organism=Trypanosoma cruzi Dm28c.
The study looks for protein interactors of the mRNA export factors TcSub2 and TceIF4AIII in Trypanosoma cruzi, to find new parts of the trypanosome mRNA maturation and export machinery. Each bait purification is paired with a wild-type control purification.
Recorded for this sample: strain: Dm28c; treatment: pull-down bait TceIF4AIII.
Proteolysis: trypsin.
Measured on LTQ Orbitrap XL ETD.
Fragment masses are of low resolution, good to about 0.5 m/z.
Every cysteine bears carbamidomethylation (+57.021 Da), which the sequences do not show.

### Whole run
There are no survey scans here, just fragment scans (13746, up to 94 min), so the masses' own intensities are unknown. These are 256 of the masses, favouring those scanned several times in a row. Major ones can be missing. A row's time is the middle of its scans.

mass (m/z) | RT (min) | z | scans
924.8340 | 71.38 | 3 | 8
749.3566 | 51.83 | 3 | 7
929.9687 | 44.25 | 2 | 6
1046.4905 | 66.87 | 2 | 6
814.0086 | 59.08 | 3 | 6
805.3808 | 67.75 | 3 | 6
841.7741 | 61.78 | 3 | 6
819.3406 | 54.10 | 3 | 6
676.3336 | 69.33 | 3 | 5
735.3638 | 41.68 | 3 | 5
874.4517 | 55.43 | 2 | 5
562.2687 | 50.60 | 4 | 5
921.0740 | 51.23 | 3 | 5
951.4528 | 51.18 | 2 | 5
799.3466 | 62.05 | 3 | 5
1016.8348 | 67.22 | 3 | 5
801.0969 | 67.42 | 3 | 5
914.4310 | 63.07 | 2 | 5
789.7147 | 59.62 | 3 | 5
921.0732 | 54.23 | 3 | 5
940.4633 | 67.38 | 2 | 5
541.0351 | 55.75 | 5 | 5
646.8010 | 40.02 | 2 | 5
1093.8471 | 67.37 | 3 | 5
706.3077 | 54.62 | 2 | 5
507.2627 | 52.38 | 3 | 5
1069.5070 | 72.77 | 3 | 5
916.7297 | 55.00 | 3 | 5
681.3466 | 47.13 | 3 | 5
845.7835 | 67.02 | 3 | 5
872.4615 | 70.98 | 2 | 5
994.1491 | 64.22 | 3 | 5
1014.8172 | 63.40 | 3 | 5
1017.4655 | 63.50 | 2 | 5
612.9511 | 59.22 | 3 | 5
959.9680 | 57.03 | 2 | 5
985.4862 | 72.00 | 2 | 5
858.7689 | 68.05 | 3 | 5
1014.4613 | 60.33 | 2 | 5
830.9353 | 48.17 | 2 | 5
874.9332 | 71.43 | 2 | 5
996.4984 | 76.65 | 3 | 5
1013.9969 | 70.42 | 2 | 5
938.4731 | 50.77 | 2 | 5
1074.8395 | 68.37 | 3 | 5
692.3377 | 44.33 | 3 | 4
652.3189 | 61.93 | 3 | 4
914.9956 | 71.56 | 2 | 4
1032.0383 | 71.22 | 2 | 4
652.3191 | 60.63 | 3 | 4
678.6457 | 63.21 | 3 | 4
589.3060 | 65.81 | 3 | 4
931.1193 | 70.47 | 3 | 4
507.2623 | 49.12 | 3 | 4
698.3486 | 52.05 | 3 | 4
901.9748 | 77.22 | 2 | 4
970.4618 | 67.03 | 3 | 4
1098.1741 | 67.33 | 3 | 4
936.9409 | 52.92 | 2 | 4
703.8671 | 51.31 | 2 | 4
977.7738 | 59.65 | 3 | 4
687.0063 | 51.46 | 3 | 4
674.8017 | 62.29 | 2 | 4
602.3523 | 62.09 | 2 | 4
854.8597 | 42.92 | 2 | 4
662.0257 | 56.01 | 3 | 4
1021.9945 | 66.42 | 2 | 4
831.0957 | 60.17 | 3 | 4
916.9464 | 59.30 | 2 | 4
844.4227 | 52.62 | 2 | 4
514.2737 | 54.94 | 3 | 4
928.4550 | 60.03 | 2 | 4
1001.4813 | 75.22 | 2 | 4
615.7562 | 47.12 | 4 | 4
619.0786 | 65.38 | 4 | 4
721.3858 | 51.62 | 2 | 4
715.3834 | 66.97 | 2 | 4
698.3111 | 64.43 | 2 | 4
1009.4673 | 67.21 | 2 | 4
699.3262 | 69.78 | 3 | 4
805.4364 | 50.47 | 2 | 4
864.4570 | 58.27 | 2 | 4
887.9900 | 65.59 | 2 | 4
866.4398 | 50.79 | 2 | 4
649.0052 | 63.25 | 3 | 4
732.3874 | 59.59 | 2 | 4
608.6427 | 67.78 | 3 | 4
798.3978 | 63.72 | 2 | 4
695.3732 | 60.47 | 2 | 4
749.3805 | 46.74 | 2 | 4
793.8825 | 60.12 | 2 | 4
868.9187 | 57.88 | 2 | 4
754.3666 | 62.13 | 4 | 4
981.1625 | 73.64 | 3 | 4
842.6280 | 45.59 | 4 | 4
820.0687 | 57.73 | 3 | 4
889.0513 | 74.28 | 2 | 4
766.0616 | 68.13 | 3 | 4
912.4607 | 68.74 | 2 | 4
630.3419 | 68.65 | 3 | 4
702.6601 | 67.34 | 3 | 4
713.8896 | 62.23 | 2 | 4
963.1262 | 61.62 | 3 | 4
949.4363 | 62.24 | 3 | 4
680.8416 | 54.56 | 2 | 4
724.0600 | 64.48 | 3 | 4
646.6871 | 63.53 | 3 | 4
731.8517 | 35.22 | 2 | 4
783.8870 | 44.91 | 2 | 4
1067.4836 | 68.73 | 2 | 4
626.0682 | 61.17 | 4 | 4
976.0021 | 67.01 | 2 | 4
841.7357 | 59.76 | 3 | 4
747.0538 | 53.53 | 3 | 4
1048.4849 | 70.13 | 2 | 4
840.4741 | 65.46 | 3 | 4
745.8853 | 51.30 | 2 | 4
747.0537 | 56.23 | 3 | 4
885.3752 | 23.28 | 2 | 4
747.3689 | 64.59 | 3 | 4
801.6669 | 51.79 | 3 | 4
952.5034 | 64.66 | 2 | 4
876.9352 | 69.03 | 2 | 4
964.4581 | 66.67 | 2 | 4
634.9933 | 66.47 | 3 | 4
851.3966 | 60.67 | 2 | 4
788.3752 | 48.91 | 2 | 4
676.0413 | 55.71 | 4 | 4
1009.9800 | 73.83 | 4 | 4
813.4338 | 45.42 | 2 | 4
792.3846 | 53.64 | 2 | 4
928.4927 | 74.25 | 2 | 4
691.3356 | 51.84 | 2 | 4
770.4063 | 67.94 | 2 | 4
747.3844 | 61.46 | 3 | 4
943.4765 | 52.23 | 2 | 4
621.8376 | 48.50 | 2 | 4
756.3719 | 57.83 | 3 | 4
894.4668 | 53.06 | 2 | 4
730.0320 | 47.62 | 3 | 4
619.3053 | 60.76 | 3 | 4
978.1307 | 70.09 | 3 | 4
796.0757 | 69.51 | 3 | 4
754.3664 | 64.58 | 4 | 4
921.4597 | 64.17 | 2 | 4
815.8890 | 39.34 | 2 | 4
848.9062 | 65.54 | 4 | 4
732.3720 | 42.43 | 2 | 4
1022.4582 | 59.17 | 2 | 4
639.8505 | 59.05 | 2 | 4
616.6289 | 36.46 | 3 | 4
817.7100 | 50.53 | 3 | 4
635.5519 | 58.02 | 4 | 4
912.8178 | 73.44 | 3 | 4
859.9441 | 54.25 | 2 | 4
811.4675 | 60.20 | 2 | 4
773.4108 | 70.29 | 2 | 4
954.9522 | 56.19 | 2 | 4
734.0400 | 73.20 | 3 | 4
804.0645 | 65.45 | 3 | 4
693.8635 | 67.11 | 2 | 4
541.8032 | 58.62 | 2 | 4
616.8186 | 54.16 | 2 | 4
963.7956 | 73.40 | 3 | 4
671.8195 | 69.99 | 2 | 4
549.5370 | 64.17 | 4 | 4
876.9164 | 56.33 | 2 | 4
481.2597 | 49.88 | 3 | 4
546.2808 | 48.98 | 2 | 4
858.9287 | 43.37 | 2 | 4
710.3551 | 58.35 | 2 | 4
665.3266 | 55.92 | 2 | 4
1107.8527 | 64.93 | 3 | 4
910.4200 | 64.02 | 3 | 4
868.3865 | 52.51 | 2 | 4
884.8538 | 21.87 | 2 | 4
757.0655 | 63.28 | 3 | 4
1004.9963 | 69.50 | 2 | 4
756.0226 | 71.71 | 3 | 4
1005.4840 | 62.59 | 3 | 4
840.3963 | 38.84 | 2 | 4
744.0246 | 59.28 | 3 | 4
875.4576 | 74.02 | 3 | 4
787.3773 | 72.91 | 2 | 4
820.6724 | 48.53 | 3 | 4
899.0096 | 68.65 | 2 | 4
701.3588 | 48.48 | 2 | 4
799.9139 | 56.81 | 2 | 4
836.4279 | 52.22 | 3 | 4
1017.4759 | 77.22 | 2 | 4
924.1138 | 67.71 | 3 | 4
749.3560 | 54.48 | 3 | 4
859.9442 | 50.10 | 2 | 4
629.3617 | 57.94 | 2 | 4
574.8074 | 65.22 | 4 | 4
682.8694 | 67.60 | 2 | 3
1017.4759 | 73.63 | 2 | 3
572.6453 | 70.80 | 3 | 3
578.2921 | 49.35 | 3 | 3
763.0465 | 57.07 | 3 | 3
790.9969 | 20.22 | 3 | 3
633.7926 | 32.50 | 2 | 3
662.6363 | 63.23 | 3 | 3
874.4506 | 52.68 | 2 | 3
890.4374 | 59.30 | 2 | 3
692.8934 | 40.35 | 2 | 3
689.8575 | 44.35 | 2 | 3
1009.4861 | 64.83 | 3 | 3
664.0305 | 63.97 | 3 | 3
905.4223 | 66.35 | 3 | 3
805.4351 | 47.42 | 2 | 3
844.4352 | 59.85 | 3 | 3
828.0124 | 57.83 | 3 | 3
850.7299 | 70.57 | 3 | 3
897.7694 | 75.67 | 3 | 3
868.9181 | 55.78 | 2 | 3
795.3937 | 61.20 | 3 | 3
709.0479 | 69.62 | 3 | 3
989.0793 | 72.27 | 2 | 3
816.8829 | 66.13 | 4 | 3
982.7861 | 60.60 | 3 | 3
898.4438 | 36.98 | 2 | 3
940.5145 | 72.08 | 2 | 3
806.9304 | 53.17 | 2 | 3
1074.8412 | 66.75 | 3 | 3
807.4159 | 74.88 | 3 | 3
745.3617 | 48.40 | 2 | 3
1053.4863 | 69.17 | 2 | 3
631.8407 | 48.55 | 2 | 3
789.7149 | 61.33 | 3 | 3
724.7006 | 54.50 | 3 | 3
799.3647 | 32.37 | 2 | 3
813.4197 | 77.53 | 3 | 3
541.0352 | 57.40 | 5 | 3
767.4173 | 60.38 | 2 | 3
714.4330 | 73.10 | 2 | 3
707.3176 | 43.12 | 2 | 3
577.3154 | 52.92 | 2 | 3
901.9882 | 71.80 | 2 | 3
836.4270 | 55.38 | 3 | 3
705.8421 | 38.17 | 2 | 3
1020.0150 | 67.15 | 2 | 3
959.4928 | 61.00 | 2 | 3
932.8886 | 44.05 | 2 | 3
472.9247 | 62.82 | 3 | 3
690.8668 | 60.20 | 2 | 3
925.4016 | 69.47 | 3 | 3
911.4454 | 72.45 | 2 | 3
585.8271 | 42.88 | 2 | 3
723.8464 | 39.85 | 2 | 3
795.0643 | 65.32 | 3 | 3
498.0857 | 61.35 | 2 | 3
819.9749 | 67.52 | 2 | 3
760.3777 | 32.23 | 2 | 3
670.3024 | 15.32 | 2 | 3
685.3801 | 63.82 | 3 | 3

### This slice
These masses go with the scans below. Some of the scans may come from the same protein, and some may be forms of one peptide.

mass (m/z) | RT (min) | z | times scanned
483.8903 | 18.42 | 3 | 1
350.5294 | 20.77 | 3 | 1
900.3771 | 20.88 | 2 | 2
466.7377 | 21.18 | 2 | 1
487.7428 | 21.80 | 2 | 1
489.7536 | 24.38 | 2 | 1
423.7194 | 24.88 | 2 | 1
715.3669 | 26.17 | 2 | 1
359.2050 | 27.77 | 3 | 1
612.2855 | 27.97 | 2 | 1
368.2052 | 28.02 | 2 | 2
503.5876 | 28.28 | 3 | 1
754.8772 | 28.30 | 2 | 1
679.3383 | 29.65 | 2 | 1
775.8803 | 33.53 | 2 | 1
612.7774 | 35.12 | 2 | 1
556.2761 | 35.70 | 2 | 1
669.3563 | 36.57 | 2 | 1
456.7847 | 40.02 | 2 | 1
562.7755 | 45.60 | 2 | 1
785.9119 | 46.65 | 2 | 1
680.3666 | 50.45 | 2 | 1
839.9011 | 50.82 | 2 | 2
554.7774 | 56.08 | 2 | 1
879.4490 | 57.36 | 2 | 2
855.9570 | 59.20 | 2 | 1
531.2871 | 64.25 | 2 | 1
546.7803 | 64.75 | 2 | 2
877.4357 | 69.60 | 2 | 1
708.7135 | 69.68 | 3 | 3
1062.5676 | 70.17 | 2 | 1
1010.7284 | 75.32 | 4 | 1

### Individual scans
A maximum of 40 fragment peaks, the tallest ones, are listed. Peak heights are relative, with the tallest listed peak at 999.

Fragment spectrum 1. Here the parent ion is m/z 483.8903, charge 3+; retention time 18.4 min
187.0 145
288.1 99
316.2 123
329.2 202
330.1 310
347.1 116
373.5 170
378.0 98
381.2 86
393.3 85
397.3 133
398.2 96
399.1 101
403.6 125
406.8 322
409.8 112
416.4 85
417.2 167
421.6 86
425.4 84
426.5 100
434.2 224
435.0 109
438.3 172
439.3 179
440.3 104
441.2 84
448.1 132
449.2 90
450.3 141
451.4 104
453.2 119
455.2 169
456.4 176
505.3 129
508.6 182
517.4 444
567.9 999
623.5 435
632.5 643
Ions assigned:
* 347.1 = y3
* 434.2 = y4
* 505.3 = y5
* 453.2 = y8++
* 517.4 = y10++
* 567.9 = y11++
* 632.5 = y12++
* 187.0 = b2
* 417.2 = b4
* 329.2 = y3-H2O
* 330.1 = y3-NH3
* 399.1 = b4-H2O
* 288.1 = a3
Proposed sequence: DAETAGRDEASATR (0.99)

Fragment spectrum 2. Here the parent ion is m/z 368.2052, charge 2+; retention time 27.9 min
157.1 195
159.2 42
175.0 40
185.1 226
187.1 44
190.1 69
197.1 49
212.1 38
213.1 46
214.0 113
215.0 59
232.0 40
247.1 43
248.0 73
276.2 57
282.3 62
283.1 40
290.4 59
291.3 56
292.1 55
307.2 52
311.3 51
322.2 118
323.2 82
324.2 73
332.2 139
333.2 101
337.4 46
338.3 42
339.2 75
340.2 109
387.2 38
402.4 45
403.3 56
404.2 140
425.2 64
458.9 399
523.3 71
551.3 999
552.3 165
Ions assigned:
* 276.2 = y2
* 333.2 = y3
* 404.2 = y4
* 551.3 = y5
* 185.1 = b2
* 332.2 = b3
* 403.3 = b4
* 157.1 = a2
* 552.3 = y5 isotope
Proposed sequence: ALFAGEK (0.95)

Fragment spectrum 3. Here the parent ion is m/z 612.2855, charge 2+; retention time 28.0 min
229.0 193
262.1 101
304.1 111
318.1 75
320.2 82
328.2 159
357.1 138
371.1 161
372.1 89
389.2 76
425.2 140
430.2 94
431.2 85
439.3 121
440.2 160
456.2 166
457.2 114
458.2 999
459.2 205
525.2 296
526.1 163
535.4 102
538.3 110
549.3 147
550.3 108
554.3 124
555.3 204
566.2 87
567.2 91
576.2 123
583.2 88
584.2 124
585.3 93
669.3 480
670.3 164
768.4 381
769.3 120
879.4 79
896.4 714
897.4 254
Ions assigned:
* 262.1 = y2
* 425.2 = y3
* 554.3 = y4
* 669.3 = y5
* 768.4 = y6
* 896.4 = y7
* 229.0 = b3
* 328.2 = b4
* 456.2 = b5
* 555.3 = b6
* 879.4 = y7-NH3
* 439.3 = b5-NH3
* 538.3 = b6-NH3
* 769.3 = y6 isotope
* 897.4 = y7 isotope
Proposed sequence: NGGVQVDEYSR (0.99)

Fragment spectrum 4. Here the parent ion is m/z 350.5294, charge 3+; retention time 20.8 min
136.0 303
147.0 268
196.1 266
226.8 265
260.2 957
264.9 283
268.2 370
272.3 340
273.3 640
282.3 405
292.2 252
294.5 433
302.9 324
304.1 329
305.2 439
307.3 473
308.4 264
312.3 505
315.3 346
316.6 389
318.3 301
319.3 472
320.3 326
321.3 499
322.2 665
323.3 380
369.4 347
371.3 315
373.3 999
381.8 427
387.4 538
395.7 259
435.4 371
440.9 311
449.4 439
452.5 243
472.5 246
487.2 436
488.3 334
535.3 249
Ions assigned:
* 147.0 = y1
* 260.2 = y2
* 373.3 = y3
* 487.2 = y4
* 282.3 = b4++
* 395.7 = b6++
* 452.5 = b7++
* 292.2 = a2
* 136.0 = imm Y
Proposed sequence: YRNENIIK (0.99)

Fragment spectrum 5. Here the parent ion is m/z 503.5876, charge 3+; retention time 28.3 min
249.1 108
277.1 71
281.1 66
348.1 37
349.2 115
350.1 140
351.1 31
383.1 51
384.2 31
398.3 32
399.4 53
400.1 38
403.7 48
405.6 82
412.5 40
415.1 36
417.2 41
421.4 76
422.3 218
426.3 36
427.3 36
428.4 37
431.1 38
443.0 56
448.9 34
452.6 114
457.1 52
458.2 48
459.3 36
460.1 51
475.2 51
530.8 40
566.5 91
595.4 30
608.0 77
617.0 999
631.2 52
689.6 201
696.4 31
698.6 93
Ions assigned:
* 595.4 = y5
* 696.4 = y6
* 349.2 = y6++
* 530.8 = y9++
* 566.5 = y10++
* 617.0 = y11++
* 698.6 = y12++
* 277.1 = b2
* 689.6 = y12-H2O++
* 249.1 = a2
* 350.1 = a3
Proposed sequence: LYTAVHQTDAYAR (0.99)

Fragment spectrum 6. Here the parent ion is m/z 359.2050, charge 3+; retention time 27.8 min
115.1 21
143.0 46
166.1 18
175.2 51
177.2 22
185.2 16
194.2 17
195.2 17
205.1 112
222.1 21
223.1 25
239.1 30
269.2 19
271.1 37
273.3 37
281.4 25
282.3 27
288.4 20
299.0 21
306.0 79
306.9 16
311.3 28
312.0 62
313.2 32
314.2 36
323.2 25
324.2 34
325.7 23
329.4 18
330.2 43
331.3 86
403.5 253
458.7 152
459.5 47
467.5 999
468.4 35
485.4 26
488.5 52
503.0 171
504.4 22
Ions assigned:
* 175.2 = y1
* 331.3 = y2
* 273.3 = y4++
* 403.5 = y6++
* 467.5 = y7++
* 503.0 = y8++
* 143.0 = b2
* 271.1 = b3
* 115.1 = a2
* 458.7 = y7-NH3++ or y7-H2O++
Proposed sequence: AAQLFVDRR (0.99)

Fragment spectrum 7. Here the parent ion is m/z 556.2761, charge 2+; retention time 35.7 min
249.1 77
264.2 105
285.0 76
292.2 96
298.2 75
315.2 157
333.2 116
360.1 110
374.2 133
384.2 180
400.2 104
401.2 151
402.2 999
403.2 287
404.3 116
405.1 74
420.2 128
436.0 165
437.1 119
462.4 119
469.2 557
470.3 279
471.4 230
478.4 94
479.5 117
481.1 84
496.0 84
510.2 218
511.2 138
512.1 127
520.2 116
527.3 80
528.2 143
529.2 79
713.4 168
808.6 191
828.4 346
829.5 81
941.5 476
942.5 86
Ions assigned:
* 713.4 = y6
* 828.4 = y7
* 941.5 = y8
* 829.5 = y7 isotope
* 942.5 = y8 isotope
Proposed sequence: VALDSNYAMK (0.90)

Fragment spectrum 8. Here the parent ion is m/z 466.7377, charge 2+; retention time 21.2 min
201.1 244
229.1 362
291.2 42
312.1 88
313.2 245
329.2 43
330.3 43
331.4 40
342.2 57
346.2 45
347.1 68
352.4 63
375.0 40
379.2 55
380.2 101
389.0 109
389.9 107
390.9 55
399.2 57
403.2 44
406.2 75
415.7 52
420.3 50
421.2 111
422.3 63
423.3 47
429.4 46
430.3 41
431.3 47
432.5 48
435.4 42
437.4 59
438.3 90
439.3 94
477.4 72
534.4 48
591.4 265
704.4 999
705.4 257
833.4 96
Ions assigned:
* 291.2 = y3
* 406.2 = y4
* 591.4 = y6
* 704.4 = y7
* 833.4 = y8
* 229.1 = b2
* 342.2 = b3
* 438.3 = b4-H2O
* 439.3 = b4-NH3
* 201.1 = a2
* 705.4 = y7 isotope
Proposed sequence: VELNADGSK (0.99)

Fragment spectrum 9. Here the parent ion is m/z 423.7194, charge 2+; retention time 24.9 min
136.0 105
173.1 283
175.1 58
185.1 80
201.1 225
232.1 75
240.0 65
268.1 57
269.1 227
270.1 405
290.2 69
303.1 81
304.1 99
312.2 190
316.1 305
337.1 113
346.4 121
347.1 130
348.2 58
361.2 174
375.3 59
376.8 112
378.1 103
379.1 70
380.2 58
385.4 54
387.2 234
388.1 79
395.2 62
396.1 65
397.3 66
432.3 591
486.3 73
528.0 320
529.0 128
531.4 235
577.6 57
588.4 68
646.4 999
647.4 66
Ions assigned:
* 175.1 = y1
* 232.1 = y2
* 361.2 = y3
* 432.3 = y4
* 531.4 = y5
* 646.4 = y6
* 201.1 = b2
* 316.1 = b3
* 486.3 = b5
* 397.3 = b4-H2O
* 173.1 = a2
* 387.2 = a4
* 647.4 = y6 isotope
Proposed sequence: SLDVAEGR (0.99)

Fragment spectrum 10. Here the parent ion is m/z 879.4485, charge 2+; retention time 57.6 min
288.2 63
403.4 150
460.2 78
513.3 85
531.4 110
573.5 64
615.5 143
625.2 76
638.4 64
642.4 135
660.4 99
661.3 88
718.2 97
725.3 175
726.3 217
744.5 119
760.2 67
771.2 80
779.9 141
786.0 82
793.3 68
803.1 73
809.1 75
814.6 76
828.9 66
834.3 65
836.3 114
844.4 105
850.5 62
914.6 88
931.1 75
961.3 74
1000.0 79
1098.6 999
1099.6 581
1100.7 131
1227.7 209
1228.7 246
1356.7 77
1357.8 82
Ions assigned:
* 288.2 = y2
* 403.4 = y3
* 615.5 = y5
* 744.5 = y6
* 914.6 = y8
* 1098.6 = y10
* 1227.7 = y11
* 1356.7 = y12
* 828.9 = y15++
* 531.4 = b5
* 660.4 = b6
* 844.4 = b8
* 513.3 = b5-H2O
* 642.4 = b6-H2O
* 1228.7 = a12
* 1099.6 = y10 isotope
* 1357.8 = y12 isotope
Proposed sequence: TVNSEEPSGLELVDLR (0.99)

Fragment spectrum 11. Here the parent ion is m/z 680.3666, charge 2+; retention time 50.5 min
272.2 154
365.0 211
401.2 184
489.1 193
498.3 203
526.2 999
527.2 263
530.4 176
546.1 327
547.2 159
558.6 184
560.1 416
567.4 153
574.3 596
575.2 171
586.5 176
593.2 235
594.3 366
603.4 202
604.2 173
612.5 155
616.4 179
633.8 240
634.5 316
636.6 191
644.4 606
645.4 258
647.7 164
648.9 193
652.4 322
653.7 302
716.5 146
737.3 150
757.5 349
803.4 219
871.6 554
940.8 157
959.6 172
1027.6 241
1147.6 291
Ions assigned:
* 272.2 = y2
* 401.2 = y3
* 530.4 = y4
* 644.4 = y5
* 757.5 = y6
* 871.6 = y7
* 1147.6 = y9
* 574.3 = y9++
* 489.1 = b4
* 603.4 = b5
* 716.5 = b6
* 959.6 = b8
* 586.5 = b5-NH3
* 645.4 = y5 isotope
Proposed sequence: VIYLNLNEEPR (0.99)

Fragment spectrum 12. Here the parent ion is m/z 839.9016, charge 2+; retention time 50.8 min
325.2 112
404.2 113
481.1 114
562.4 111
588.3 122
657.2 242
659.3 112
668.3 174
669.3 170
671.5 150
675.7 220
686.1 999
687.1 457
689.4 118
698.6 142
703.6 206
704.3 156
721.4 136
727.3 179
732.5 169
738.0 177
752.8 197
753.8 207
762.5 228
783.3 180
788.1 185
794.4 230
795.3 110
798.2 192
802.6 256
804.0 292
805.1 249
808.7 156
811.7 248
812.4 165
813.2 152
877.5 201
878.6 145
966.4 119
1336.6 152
Ions assigned:
* 404.2 = y3
* 762.5 = y7
* 877.5 = y8
* 703.6 = b6
* 802.6 = b7
* 878.6 = y8 isotope
Proposed sequence: (+42.01)-STICQAVDGSTLQEK (0.90)

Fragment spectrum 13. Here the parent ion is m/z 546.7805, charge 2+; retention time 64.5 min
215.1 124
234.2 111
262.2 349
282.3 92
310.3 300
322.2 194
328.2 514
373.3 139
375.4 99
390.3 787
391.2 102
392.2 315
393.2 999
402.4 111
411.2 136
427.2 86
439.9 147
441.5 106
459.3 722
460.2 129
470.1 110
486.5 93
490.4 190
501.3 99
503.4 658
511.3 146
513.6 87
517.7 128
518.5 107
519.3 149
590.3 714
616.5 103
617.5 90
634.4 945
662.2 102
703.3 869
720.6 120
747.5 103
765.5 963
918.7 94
Ions assigned:
* 262.2 = y2
* 390.3 = y3
* 503.4 = y4
* 634.4 = y5
* 765.5 = y6
* 439.9 = y7++
* 490.4 = y8++
* 215.1 = b2
* 328.2 = b3
* 459.3 = b4
* 590.3 = b5
* 703.3 = b6
* 373.3 = y3-NH3
* 310.3 = b3-H2O
* 391.2 = y3 isotope
* 460.2 = b4 isotope
Proposed sequence: (+42.01)-ATLMMLQSR (0.99)

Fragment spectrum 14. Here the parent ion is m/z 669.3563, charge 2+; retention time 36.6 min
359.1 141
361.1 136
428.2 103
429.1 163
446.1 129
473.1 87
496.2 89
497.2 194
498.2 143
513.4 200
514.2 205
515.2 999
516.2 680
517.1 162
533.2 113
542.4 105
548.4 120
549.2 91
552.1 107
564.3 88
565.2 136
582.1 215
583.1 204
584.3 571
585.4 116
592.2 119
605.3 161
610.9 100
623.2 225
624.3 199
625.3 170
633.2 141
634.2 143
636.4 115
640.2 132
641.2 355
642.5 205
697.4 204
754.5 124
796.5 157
Ions assigned:
* 359.1 = y3
* 584.3 = y5
* 697.4 = y6
* 796.5 = y7
* 542.4 = b5
* 641.2 = b6
* 754.5 = b7
* 623.2 = b6-H2O
* 514.2 = a5
* 585.4 = y5 isotope
Proposed sequence: PVESEVLPQPSR (0.90)

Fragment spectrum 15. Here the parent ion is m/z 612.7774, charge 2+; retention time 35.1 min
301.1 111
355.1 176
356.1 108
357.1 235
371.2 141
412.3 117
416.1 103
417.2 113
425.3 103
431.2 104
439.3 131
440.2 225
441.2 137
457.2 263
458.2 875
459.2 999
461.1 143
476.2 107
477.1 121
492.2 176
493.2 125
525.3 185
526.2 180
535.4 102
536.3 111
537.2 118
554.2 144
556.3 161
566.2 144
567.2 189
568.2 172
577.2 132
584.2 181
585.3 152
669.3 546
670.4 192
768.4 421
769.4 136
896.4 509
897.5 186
Ions assigned:
* 425.3 = y3
* 554.2 = y4
* 669.3 = y5
* 768.4 = y6
* 896.4 = y7
* 457.2 = b5
* 556.3 = b6
* 536.3 = y4-H2O
* 537.2 = y4-NH3
* 439.3 = b5-H2O
* 440.2 = b5-NH3
* 301.1 = a4
* 670.4 = y5 isotope
* 769.4 = y6 isotope
* 897.5 = y7 isotope
Proposed sequence: DGGVQVDEYSR (0.99)

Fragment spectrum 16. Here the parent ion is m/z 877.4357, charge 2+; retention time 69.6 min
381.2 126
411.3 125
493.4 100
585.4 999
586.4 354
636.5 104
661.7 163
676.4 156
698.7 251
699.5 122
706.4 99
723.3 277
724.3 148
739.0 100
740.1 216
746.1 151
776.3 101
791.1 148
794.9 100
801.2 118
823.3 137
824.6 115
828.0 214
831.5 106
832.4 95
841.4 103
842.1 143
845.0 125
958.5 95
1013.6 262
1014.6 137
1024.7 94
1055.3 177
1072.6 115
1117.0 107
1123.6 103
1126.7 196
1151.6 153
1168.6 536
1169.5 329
Ions assigned: none made
Proposed sequence: no peptide assigned

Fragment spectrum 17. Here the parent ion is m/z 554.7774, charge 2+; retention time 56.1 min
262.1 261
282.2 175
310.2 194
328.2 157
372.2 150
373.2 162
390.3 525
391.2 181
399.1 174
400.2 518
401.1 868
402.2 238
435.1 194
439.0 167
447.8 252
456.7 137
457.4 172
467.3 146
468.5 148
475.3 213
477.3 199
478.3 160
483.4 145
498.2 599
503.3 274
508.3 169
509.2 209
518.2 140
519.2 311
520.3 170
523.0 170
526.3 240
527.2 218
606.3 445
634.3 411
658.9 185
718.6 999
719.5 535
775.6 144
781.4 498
Against scan 13, the neutral mass is about 15.99 Da heavier. Recurring here: scan 13's b3, y2, y3, y4 and y5. Shifted by that mass, divided by the ion's charge: that scan's b4 to 475.3, b5 to 606.3, y6 to 781.4, y7++ to 447.8, y8++ to 498.2.
Ions assigned:
* 262.1 = y2
* 390.3 = y3
* 503.3 = y4
* 634.3 = y5
* 781.4 = y6
* 447.8 = y7++
* 498.2 = y8++
* 328.2 = b3
* 475.3 = b4
* 606.3 = b5
* 372.2 = y3-H2O
* 373.2 = y3-NH3
* 310.2 = b3-H2O
* 391.2 = y3 isotope
Proposed sequence: (+42.01)-ATLM(+15.99)MLQSR (0.99)

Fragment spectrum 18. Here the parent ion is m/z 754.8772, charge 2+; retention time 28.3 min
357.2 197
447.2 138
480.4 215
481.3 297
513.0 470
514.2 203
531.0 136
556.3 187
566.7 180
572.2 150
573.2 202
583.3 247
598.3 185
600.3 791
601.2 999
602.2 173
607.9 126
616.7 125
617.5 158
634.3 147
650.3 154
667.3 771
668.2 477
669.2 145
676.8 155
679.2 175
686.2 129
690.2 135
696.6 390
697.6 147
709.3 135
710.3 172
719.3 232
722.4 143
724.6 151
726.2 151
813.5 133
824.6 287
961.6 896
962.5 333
The same neutral mass as scan 5, in a different charge state and at about the same time. Recurring here: that scan's y6, y9++ and y10++.
Ions assigned:
* 480.4 = y4
* 696.6 = y6
* 824.6 = y7
* 961.6 = y8
* 531.0 = y9++
* 566.7 = y10++
* 813.5 = b7
* 697.6 = y6 isotope
* 962.5 = y8 isotope
Proposed sequence: LYTAVHQTDAYAR (0.99)

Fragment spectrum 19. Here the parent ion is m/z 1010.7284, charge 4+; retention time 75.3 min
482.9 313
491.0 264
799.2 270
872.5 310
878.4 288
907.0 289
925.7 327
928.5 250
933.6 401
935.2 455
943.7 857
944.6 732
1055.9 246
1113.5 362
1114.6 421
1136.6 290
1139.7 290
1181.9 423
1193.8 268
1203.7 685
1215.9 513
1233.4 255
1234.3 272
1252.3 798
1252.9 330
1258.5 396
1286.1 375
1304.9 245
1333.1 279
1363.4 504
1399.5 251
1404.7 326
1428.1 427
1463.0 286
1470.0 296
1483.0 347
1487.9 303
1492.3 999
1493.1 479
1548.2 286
Ions assigned: none made
Proposed sequence: none found

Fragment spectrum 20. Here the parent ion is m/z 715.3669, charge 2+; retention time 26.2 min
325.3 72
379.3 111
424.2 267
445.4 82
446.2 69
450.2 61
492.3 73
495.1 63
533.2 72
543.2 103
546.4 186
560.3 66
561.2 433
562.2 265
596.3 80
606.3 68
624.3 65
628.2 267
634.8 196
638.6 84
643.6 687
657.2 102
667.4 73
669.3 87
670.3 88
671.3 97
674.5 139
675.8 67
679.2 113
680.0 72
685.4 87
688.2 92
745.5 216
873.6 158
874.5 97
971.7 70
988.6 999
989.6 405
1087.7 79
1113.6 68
Ions assigned:
* 445.4 = y5
* 546.4 = y6
* 674.5 = y7
* 745.5 = y8
* 873.6 = y9
* 988.6 = y10
* 495.1 = y10++
* 1087.7 = y11
* 643.6 = y13++
* 685.4 = b7
* 1113.6 = b12
* 325.3 = b4-H2O
* 424.2 = b5-H2O
* 667.4 = b7-H2O
* 874.5 = y9 isotope
* 989.6 = y10 isotope
Proposed sequence: SGPTVDQAQTGAVAK (0.99)

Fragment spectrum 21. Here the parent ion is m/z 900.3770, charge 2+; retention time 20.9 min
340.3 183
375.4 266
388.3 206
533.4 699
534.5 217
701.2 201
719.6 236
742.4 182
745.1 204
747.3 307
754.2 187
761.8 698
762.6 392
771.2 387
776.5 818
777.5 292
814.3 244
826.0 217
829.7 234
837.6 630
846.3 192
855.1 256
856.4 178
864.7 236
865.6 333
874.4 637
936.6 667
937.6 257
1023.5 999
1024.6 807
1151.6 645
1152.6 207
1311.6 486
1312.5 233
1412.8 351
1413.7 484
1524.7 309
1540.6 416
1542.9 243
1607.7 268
Ions assigned:
* 375.4 = y3
* 533.4 = y5
* 719.6 = y7
* 776.5 = y8
* 936.6 = y9
* 1023.5 = y10
* 1151.6 = y11
* 1311.6 = y12
* 1412.8 = y13
* 1540.6 = y14
* 771.2 = y14++
* 388.3 = b3
* 864.7 = b7
* 826.0 = y15-H2O++
* 846.3 = b7-H2O
* 1607.7 = b15-H2O
* 534.5 = y5 isotope
* 937.6 = y9 isotope
* 1024.6 = y10 isotope
* 1152.6 = y11 isotope
* 1312.5 = y12 isotope
Proposed sequence: MQQTCQSCGGEGTTVR (0.99)

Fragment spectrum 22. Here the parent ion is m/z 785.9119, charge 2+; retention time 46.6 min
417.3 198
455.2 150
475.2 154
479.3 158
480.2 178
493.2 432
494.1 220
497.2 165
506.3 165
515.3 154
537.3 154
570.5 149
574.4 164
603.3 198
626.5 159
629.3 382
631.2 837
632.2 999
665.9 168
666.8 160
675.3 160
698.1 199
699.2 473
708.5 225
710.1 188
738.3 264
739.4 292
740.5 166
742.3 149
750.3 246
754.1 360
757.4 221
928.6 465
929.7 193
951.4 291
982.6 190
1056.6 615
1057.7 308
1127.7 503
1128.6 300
Ions assigned:
* 417.3 = y3
* 629.3 = y5
* 757.4 = y6
* 928.6 = y8
* 1056.6 = y10
* 1127.7 = y11
* 515.3 = b5
* 497.2 = b5-H2O
* 929.7 = y8 isotope
* 1057.7 = y10 isotope
* 1128.6 = y11 isotope
Proposed sequence: ESNIAGAGNQVLELR (0.90)

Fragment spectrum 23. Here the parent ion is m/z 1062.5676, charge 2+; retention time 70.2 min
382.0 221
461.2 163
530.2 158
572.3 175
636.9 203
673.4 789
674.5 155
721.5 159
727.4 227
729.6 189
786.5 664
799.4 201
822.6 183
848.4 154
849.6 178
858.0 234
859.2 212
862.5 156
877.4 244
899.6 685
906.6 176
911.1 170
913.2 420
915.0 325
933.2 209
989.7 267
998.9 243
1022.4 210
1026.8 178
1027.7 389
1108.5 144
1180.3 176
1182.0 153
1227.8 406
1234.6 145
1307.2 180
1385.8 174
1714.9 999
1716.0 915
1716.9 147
Ions assigned:
* 673.4 = y7
* 786.5 = y8
* 899.6 = y9
* 1227.8 = y12
* 1714.9 = y16
* 858.0 = y16++
* 915.0 = y17++
* 1108.5 = b10-H2O
* 674.5 = y7 isotope
* 1716.0 = y16 isotope
Proposed sequence: APQIPNFETQVLLPAMGAAR (0.90)

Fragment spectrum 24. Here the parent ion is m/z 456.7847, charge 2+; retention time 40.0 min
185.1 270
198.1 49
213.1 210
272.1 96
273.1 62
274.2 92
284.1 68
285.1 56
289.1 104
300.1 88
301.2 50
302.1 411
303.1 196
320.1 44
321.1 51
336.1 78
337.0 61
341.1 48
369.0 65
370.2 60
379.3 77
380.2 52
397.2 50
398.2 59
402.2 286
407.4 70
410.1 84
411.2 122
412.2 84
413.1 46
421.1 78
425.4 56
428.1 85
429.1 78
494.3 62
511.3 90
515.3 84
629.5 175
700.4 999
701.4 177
Ions assigned:
* 289.1 = y2
* 402.2 = y3
* 515.3 = y4
* 629.5 = y5
* 700.4 = y6
* 407.4 = y7++
* 213.1 = b2
* 284.1 = b3
* 398.2 = b4
* 511.3 = b5
* 272.1 = y2-NH3
* 494.3 = b5-NH3
* 185.1 = a2
* 701.4 = y6 isotope
Proposed sequence: VIANLLNR (0.99)

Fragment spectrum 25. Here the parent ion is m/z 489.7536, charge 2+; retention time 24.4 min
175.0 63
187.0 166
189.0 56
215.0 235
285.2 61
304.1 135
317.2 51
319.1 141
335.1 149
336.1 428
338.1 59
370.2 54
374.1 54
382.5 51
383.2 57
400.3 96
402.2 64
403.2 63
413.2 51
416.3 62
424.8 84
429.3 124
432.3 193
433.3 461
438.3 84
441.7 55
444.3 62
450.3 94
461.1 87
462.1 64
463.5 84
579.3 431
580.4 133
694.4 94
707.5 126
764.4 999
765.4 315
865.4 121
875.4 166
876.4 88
Ions assigned:
* 175.0 = y1
* 304.1 = y2
* 432.3 = y3
* 579.3 = y4
* 707.5 = y5
* 764.4 = y6
* 865.4 = y7
* 433.3 = y7++
* 215.0 = b2
* 400.3 = b4
* 383.2 = b4-NH3
* 187.0 = a2
* 580.4 = y4 isotope
* 765.4 = y6 isotope
Proposed sequence: LTGQFQER (0.99)

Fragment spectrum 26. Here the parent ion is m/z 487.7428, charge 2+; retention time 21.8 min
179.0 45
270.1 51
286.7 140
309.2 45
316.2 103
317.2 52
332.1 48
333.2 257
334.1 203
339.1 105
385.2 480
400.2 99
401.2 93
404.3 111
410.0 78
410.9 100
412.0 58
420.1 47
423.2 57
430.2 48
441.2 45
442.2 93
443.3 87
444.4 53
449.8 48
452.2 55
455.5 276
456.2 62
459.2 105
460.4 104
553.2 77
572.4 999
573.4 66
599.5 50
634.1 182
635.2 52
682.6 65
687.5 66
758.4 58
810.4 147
Ions assigned:
* 404.3 = y4
* 572.4 = y6
* 286.7 = y6++
* 687.5 = y7
* 758.4 = y8
* 270.1 = b3-H2O
* 385.2 = b4-H2O
* 553.2 = b6-H2O
* 810.4 = b9-H2O
* 573.4 = y6 isotope
Proposed sequence: ESADPASAVK (0.99)

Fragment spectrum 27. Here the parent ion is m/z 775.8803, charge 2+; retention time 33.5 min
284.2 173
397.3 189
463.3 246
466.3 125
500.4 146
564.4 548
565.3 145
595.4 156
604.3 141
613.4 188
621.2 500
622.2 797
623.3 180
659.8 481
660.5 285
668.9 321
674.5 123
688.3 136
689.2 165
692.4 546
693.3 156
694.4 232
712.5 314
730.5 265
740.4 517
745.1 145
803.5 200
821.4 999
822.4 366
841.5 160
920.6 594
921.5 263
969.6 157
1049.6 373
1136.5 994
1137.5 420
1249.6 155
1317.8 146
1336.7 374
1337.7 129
Ions assigned:
* 463.3 = y4
* 564.4 = y5
* 692.4 = y6
* 821.4 = y7
* 920.6 = y8
* 1049.6 = y9
* 1136.5 = y10
* 1249.6 = y11
* 1336.7 = y12
* 668.9 = y12++
* 730.5 = b7
* 1317.8 = b12
* 674.5 = y6-H2O
* 803.5 = y7-H2O
* 284.2 = b3-H2O
* 397.3 = b4-H2O
* 613.4 = b6-H2O
* 712.5 = b7-H2O
* 841.5 = b8-H2O
* 969.6 = b9-H2O
* 565.3 = y5 isotope
* 693.3 = y6 isotope
* 822.4 = y7 isotope
* 921.5 = y8 isotope
* 1137.5 = y10 isotope
* 1337.7 = y12 isotope
Proposed sequence: ITSISEVEQTDNSK (0.99)

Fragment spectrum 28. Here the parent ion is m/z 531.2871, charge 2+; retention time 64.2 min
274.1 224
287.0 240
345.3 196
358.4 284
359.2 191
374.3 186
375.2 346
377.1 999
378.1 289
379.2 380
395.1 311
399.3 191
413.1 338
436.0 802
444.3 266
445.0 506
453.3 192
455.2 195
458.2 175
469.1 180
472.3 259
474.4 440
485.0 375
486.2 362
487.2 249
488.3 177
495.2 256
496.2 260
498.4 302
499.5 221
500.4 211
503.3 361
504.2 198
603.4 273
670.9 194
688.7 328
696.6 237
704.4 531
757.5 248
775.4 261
Ions assigned:
* 274.1 = y2
* 375.2 = y3
* 603.4 = y5
* 704.4 = y6
* 775.4 = y7
* 445.0 = y8++
* 287.0 = b2
Proposed sequence: (+42.01)-MLATDLTVR (0.99)

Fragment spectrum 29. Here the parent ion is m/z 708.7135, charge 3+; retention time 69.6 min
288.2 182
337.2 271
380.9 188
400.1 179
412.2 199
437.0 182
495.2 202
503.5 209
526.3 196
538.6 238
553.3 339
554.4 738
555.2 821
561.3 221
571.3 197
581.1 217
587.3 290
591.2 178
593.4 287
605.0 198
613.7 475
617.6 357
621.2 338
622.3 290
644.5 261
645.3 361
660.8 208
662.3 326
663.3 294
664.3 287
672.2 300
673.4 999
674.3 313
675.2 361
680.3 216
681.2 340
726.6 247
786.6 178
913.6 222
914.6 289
The same neutral mass as scan 23, at another charge. The peaks in common include that scan's y7, y8 and y17++.
Ions assigned:
* 673.4 = y7
* 337.2 = y7++
* 786.6 = y8
* 914.6 = y17++
* 621.2 = b6
* 613.7 = b11++
* 726.6 = b13++
* 660.8 = b12-H2O++
* 593.4 = a6
* 674.3 = y7 isotope
Proposed sequence: APQIPNFETQVLLPAMGAAR (0.90)

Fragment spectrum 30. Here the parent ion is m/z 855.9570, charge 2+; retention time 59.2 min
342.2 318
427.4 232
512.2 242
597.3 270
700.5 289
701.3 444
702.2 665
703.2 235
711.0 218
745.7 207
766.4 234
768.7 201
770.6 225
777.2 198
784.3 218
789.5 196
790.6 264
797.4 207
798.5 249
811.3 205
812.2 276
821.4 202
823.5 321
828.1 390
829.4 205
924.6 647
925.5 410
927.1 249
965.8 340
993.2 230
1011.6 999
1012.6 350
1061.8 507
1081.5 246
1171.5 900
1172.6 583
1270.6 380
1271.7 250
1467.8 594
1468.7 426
Ions assigned:
* 924.6 = y8
* 1011.6 = y9
* 1171.5 = y10
* 1270.6 = y11
* 342.2 = b3
* 700.5 = b6
* 1467.8 = b13
* 790.6 = y14-H2O++
* 925.5 = y8 isotope
* 1012.6 = y9 isotope
* 1172.6 = y10 isotope
* 1271.7 = y11 isotope
* 1468.7 = b13 isotope
Proposed sequence: LLDVVCSPENLNIPK (0.90)

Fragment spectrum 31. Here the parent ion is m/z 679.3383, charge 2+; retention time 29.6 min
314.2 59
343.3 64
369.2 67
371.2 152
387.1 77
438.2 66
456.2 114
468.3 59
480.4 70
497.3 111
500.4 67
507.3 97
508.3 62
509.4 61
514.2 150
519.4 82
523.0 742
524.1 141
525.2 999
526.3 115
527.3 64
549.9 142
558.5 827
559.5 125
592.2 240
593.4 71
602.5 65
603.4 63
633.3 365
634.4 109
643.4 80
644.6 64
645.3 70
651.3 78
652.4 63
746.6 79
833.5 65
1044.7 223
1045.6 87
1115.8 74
Ions assigned:
* 519.4 = y4
* 633.3 = y5
* 746.6 = y6
* 833.5 = y7
* 1044.7 = y9
* 523.0 = y9++
* 1115.8 = y10
* 558.5 = y10++
* 314.2 = b3
* 525.2 = b5
* 514.2 = y9-H2O++
* 507.3 = b5-H2O
* 497.3 = a5
* 526.3 = b5 isotope
* 634.4 = y5 isotope
* 1045.6 = y9 isotope
Proposed sequence: LEAPNSINESQR (0.99)

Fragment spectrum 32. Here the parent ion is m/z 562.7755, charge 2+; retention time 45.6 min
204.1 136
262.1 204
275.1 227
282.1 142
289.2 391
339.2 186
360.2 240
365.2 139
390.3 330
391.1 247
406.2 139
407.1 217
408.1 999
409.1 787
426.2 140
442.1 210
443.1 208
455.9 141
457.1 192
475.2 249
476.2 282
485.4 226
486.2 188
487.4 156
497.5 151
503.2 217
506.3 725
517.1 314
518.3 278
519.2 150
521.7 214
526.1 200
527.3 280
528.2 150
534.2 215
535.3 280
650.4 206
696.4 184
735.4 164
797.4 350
Against scan 17, this peptide measures about 16.00 Da heavier. The peaks in common include that scan's b4, y2, y3 and y4. Moved by the same mass, divided by the ion's charge: scan 17's y5 to 650.4, y6 to 797.4, y7++ to 455.9, y8++ to 506.3.
Ions assigned:
* 262.1 = y2
* 390.3 = y3
* 503.2 = y4
* 650.4 = y5
* 797.4 = y6
* 455.9 = y7++
* 506.3 = y8++
* 475.2 = b4
* 735.4 = b6
* 457.1 = b4-H2O
Proposed sequence: (+42.01)-ATLM(+15.99)M(+15.99)LQSR (0.99)

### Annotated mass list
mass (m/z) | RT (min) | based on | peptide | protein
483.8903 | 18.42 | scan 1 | DAETAGRDEASATR | Uncharacterized protein (V5BGB6)
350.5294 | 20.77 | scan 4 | YRNENIIK | Mago
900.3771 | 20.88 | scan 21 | MQQTCQSCGGEGTTVR | Putative heat shock protein DNAJ (A0A2V2UZG5)
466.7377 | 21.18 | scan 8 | VELNADGSK | TPR
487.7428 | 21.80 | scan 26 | ESADPASAVK | TPR
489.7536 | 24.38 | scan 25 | LTGQFQER | Uncharacterized protein (V5BGB6)
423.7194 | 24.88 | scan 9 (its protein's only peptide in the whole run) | SLDVAEGR | RNA-binding protein (V5BWY8) (rests on one peptide)
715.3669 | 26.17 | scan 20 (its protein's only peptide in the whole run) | SGPTVDQAQTGAVAK | Guanine nucleotide-binding protein subunit beta-like protein (V5BRS0) (rests on one peptide)
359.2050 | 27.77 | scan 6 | AAQLFVDRR | Uncharacterized protein (V5BGB6)
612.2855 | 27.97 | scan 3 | NGGVQVDEYSR | TPR
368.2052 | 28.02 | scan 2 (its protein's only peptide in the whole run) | ALFAGEK | Glucose-6-phosphate isomerase (V5DG44) (rests on one peptide)
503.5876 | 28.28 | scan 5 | LYTAVHQTDAYAR | Uncharacterized protein (V5BGB6)
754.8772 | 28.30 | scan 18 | LYTAVHQTDAYAR | Uncharacterized protein (V5BGB6)
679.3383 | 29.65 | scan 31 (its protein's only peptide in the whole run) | LEAPNSINESQR | Nodulin-like domain-containing protein (V5BFV8) (rests on one peptide)
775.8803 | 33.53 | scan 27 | ITSISEVEQTDNSK | Mago
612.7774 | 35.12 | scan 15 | DGGVQVDEYSR | TPR (or a close relative)
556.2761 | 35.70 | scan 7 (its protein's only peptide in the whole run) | VALDSNYAMK | Aminopeptidase (V5BS99) (rests on one peptide)
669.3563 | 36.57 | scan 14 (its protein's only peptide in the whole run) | PVESEVLPQPSR | Putative V-type ATPase, C subunit (A0A2V2VK13) (rests on one peptide)
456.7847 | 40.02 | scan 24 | VIANLLNR | Putative amidinotransferase (A0A2V2VUT2)
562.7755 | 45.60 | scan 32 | (+42.01)-ATLM(+15.99)M(+15.99)LQSR | Putative amidinotransferase (A0A2V2VUT2)
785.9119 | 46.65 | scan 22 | ESNIAGAGNQVLELR | Uncharacterized protein (V5BGB6)
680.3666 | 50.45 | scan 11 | VIYLNLNEEPR | Putative amidinotransferase (A0A2V2VUT2)
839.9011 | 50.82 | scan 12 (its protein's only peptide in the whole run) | (+42.01)-STICQAVDGSTLQEK | Uncharacterized protein (V5DSP6) (rests on one peptide)
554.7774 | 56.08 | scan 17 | (+42.01)-ATLM(+15.99)MLQSR | Putative amidinotransferase (A0A2V2VUT2)
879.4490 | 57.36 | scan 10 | TVNSEEPSGLELVDLR | Putative amidinotransferase (A0A2V2VUT2)
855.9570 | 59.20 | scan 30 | LLDVVCSPENLNIPK | Putative amidinotransferase (A0A2V2VUT2)
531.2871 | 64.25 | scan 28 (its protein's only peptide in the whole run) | (+42.01)-MLATDLTVR | Ribonucleoside-diphosphate reductase (V5DH46) (rests on one peptide)
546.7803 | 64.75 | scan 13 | (+42.01)-ATLMMLQSR | Putative amidinotransferase (A0A2V2VUT2)
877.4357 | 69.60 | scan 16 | unassigned | -
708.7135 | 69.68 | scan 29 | APQIPNFETQVLLPAMGAAR | a variant or close relative of Uncharacterized protein (V5BGB6)
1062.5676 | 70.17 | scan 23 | APQIPNFETQVLLPAMGAAR | a variant or close relative of Uncharacterized protein (V5BGB6)
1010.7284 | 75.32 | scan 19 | unassigned | -

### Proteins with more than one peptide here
- Scans 1, 5, 6, 18, 22, 23, 25 and 29: 6 peptides of Uncharacterized protein (TCDM_08698, V5BGB6) or of its close relatives.
- Scans 3, 8, 15 and 26: 4 peptides of Trypanothione reductase (TPR, P28593). These scans cover residues 140-149, 259-267 and 306-316 of its 492 residues. 1 of the peptides could also come from a close relative.
- Scans 4 and 27: 2 peptides of Exon junction complex core component (Mago, Q5EFD2). These scans cover residues 59-66 and 123-136 of its 165 residues.
- Scans 10, 11, 13, 17, 24, 30 and 32: 5 peptides of Putative amidinotransferase (C4B63_7g313, A0A2V2VUT2). These scans cover residues 2-10, 60-70, 131-146, 182-196 and 370-377 of its 377 residues.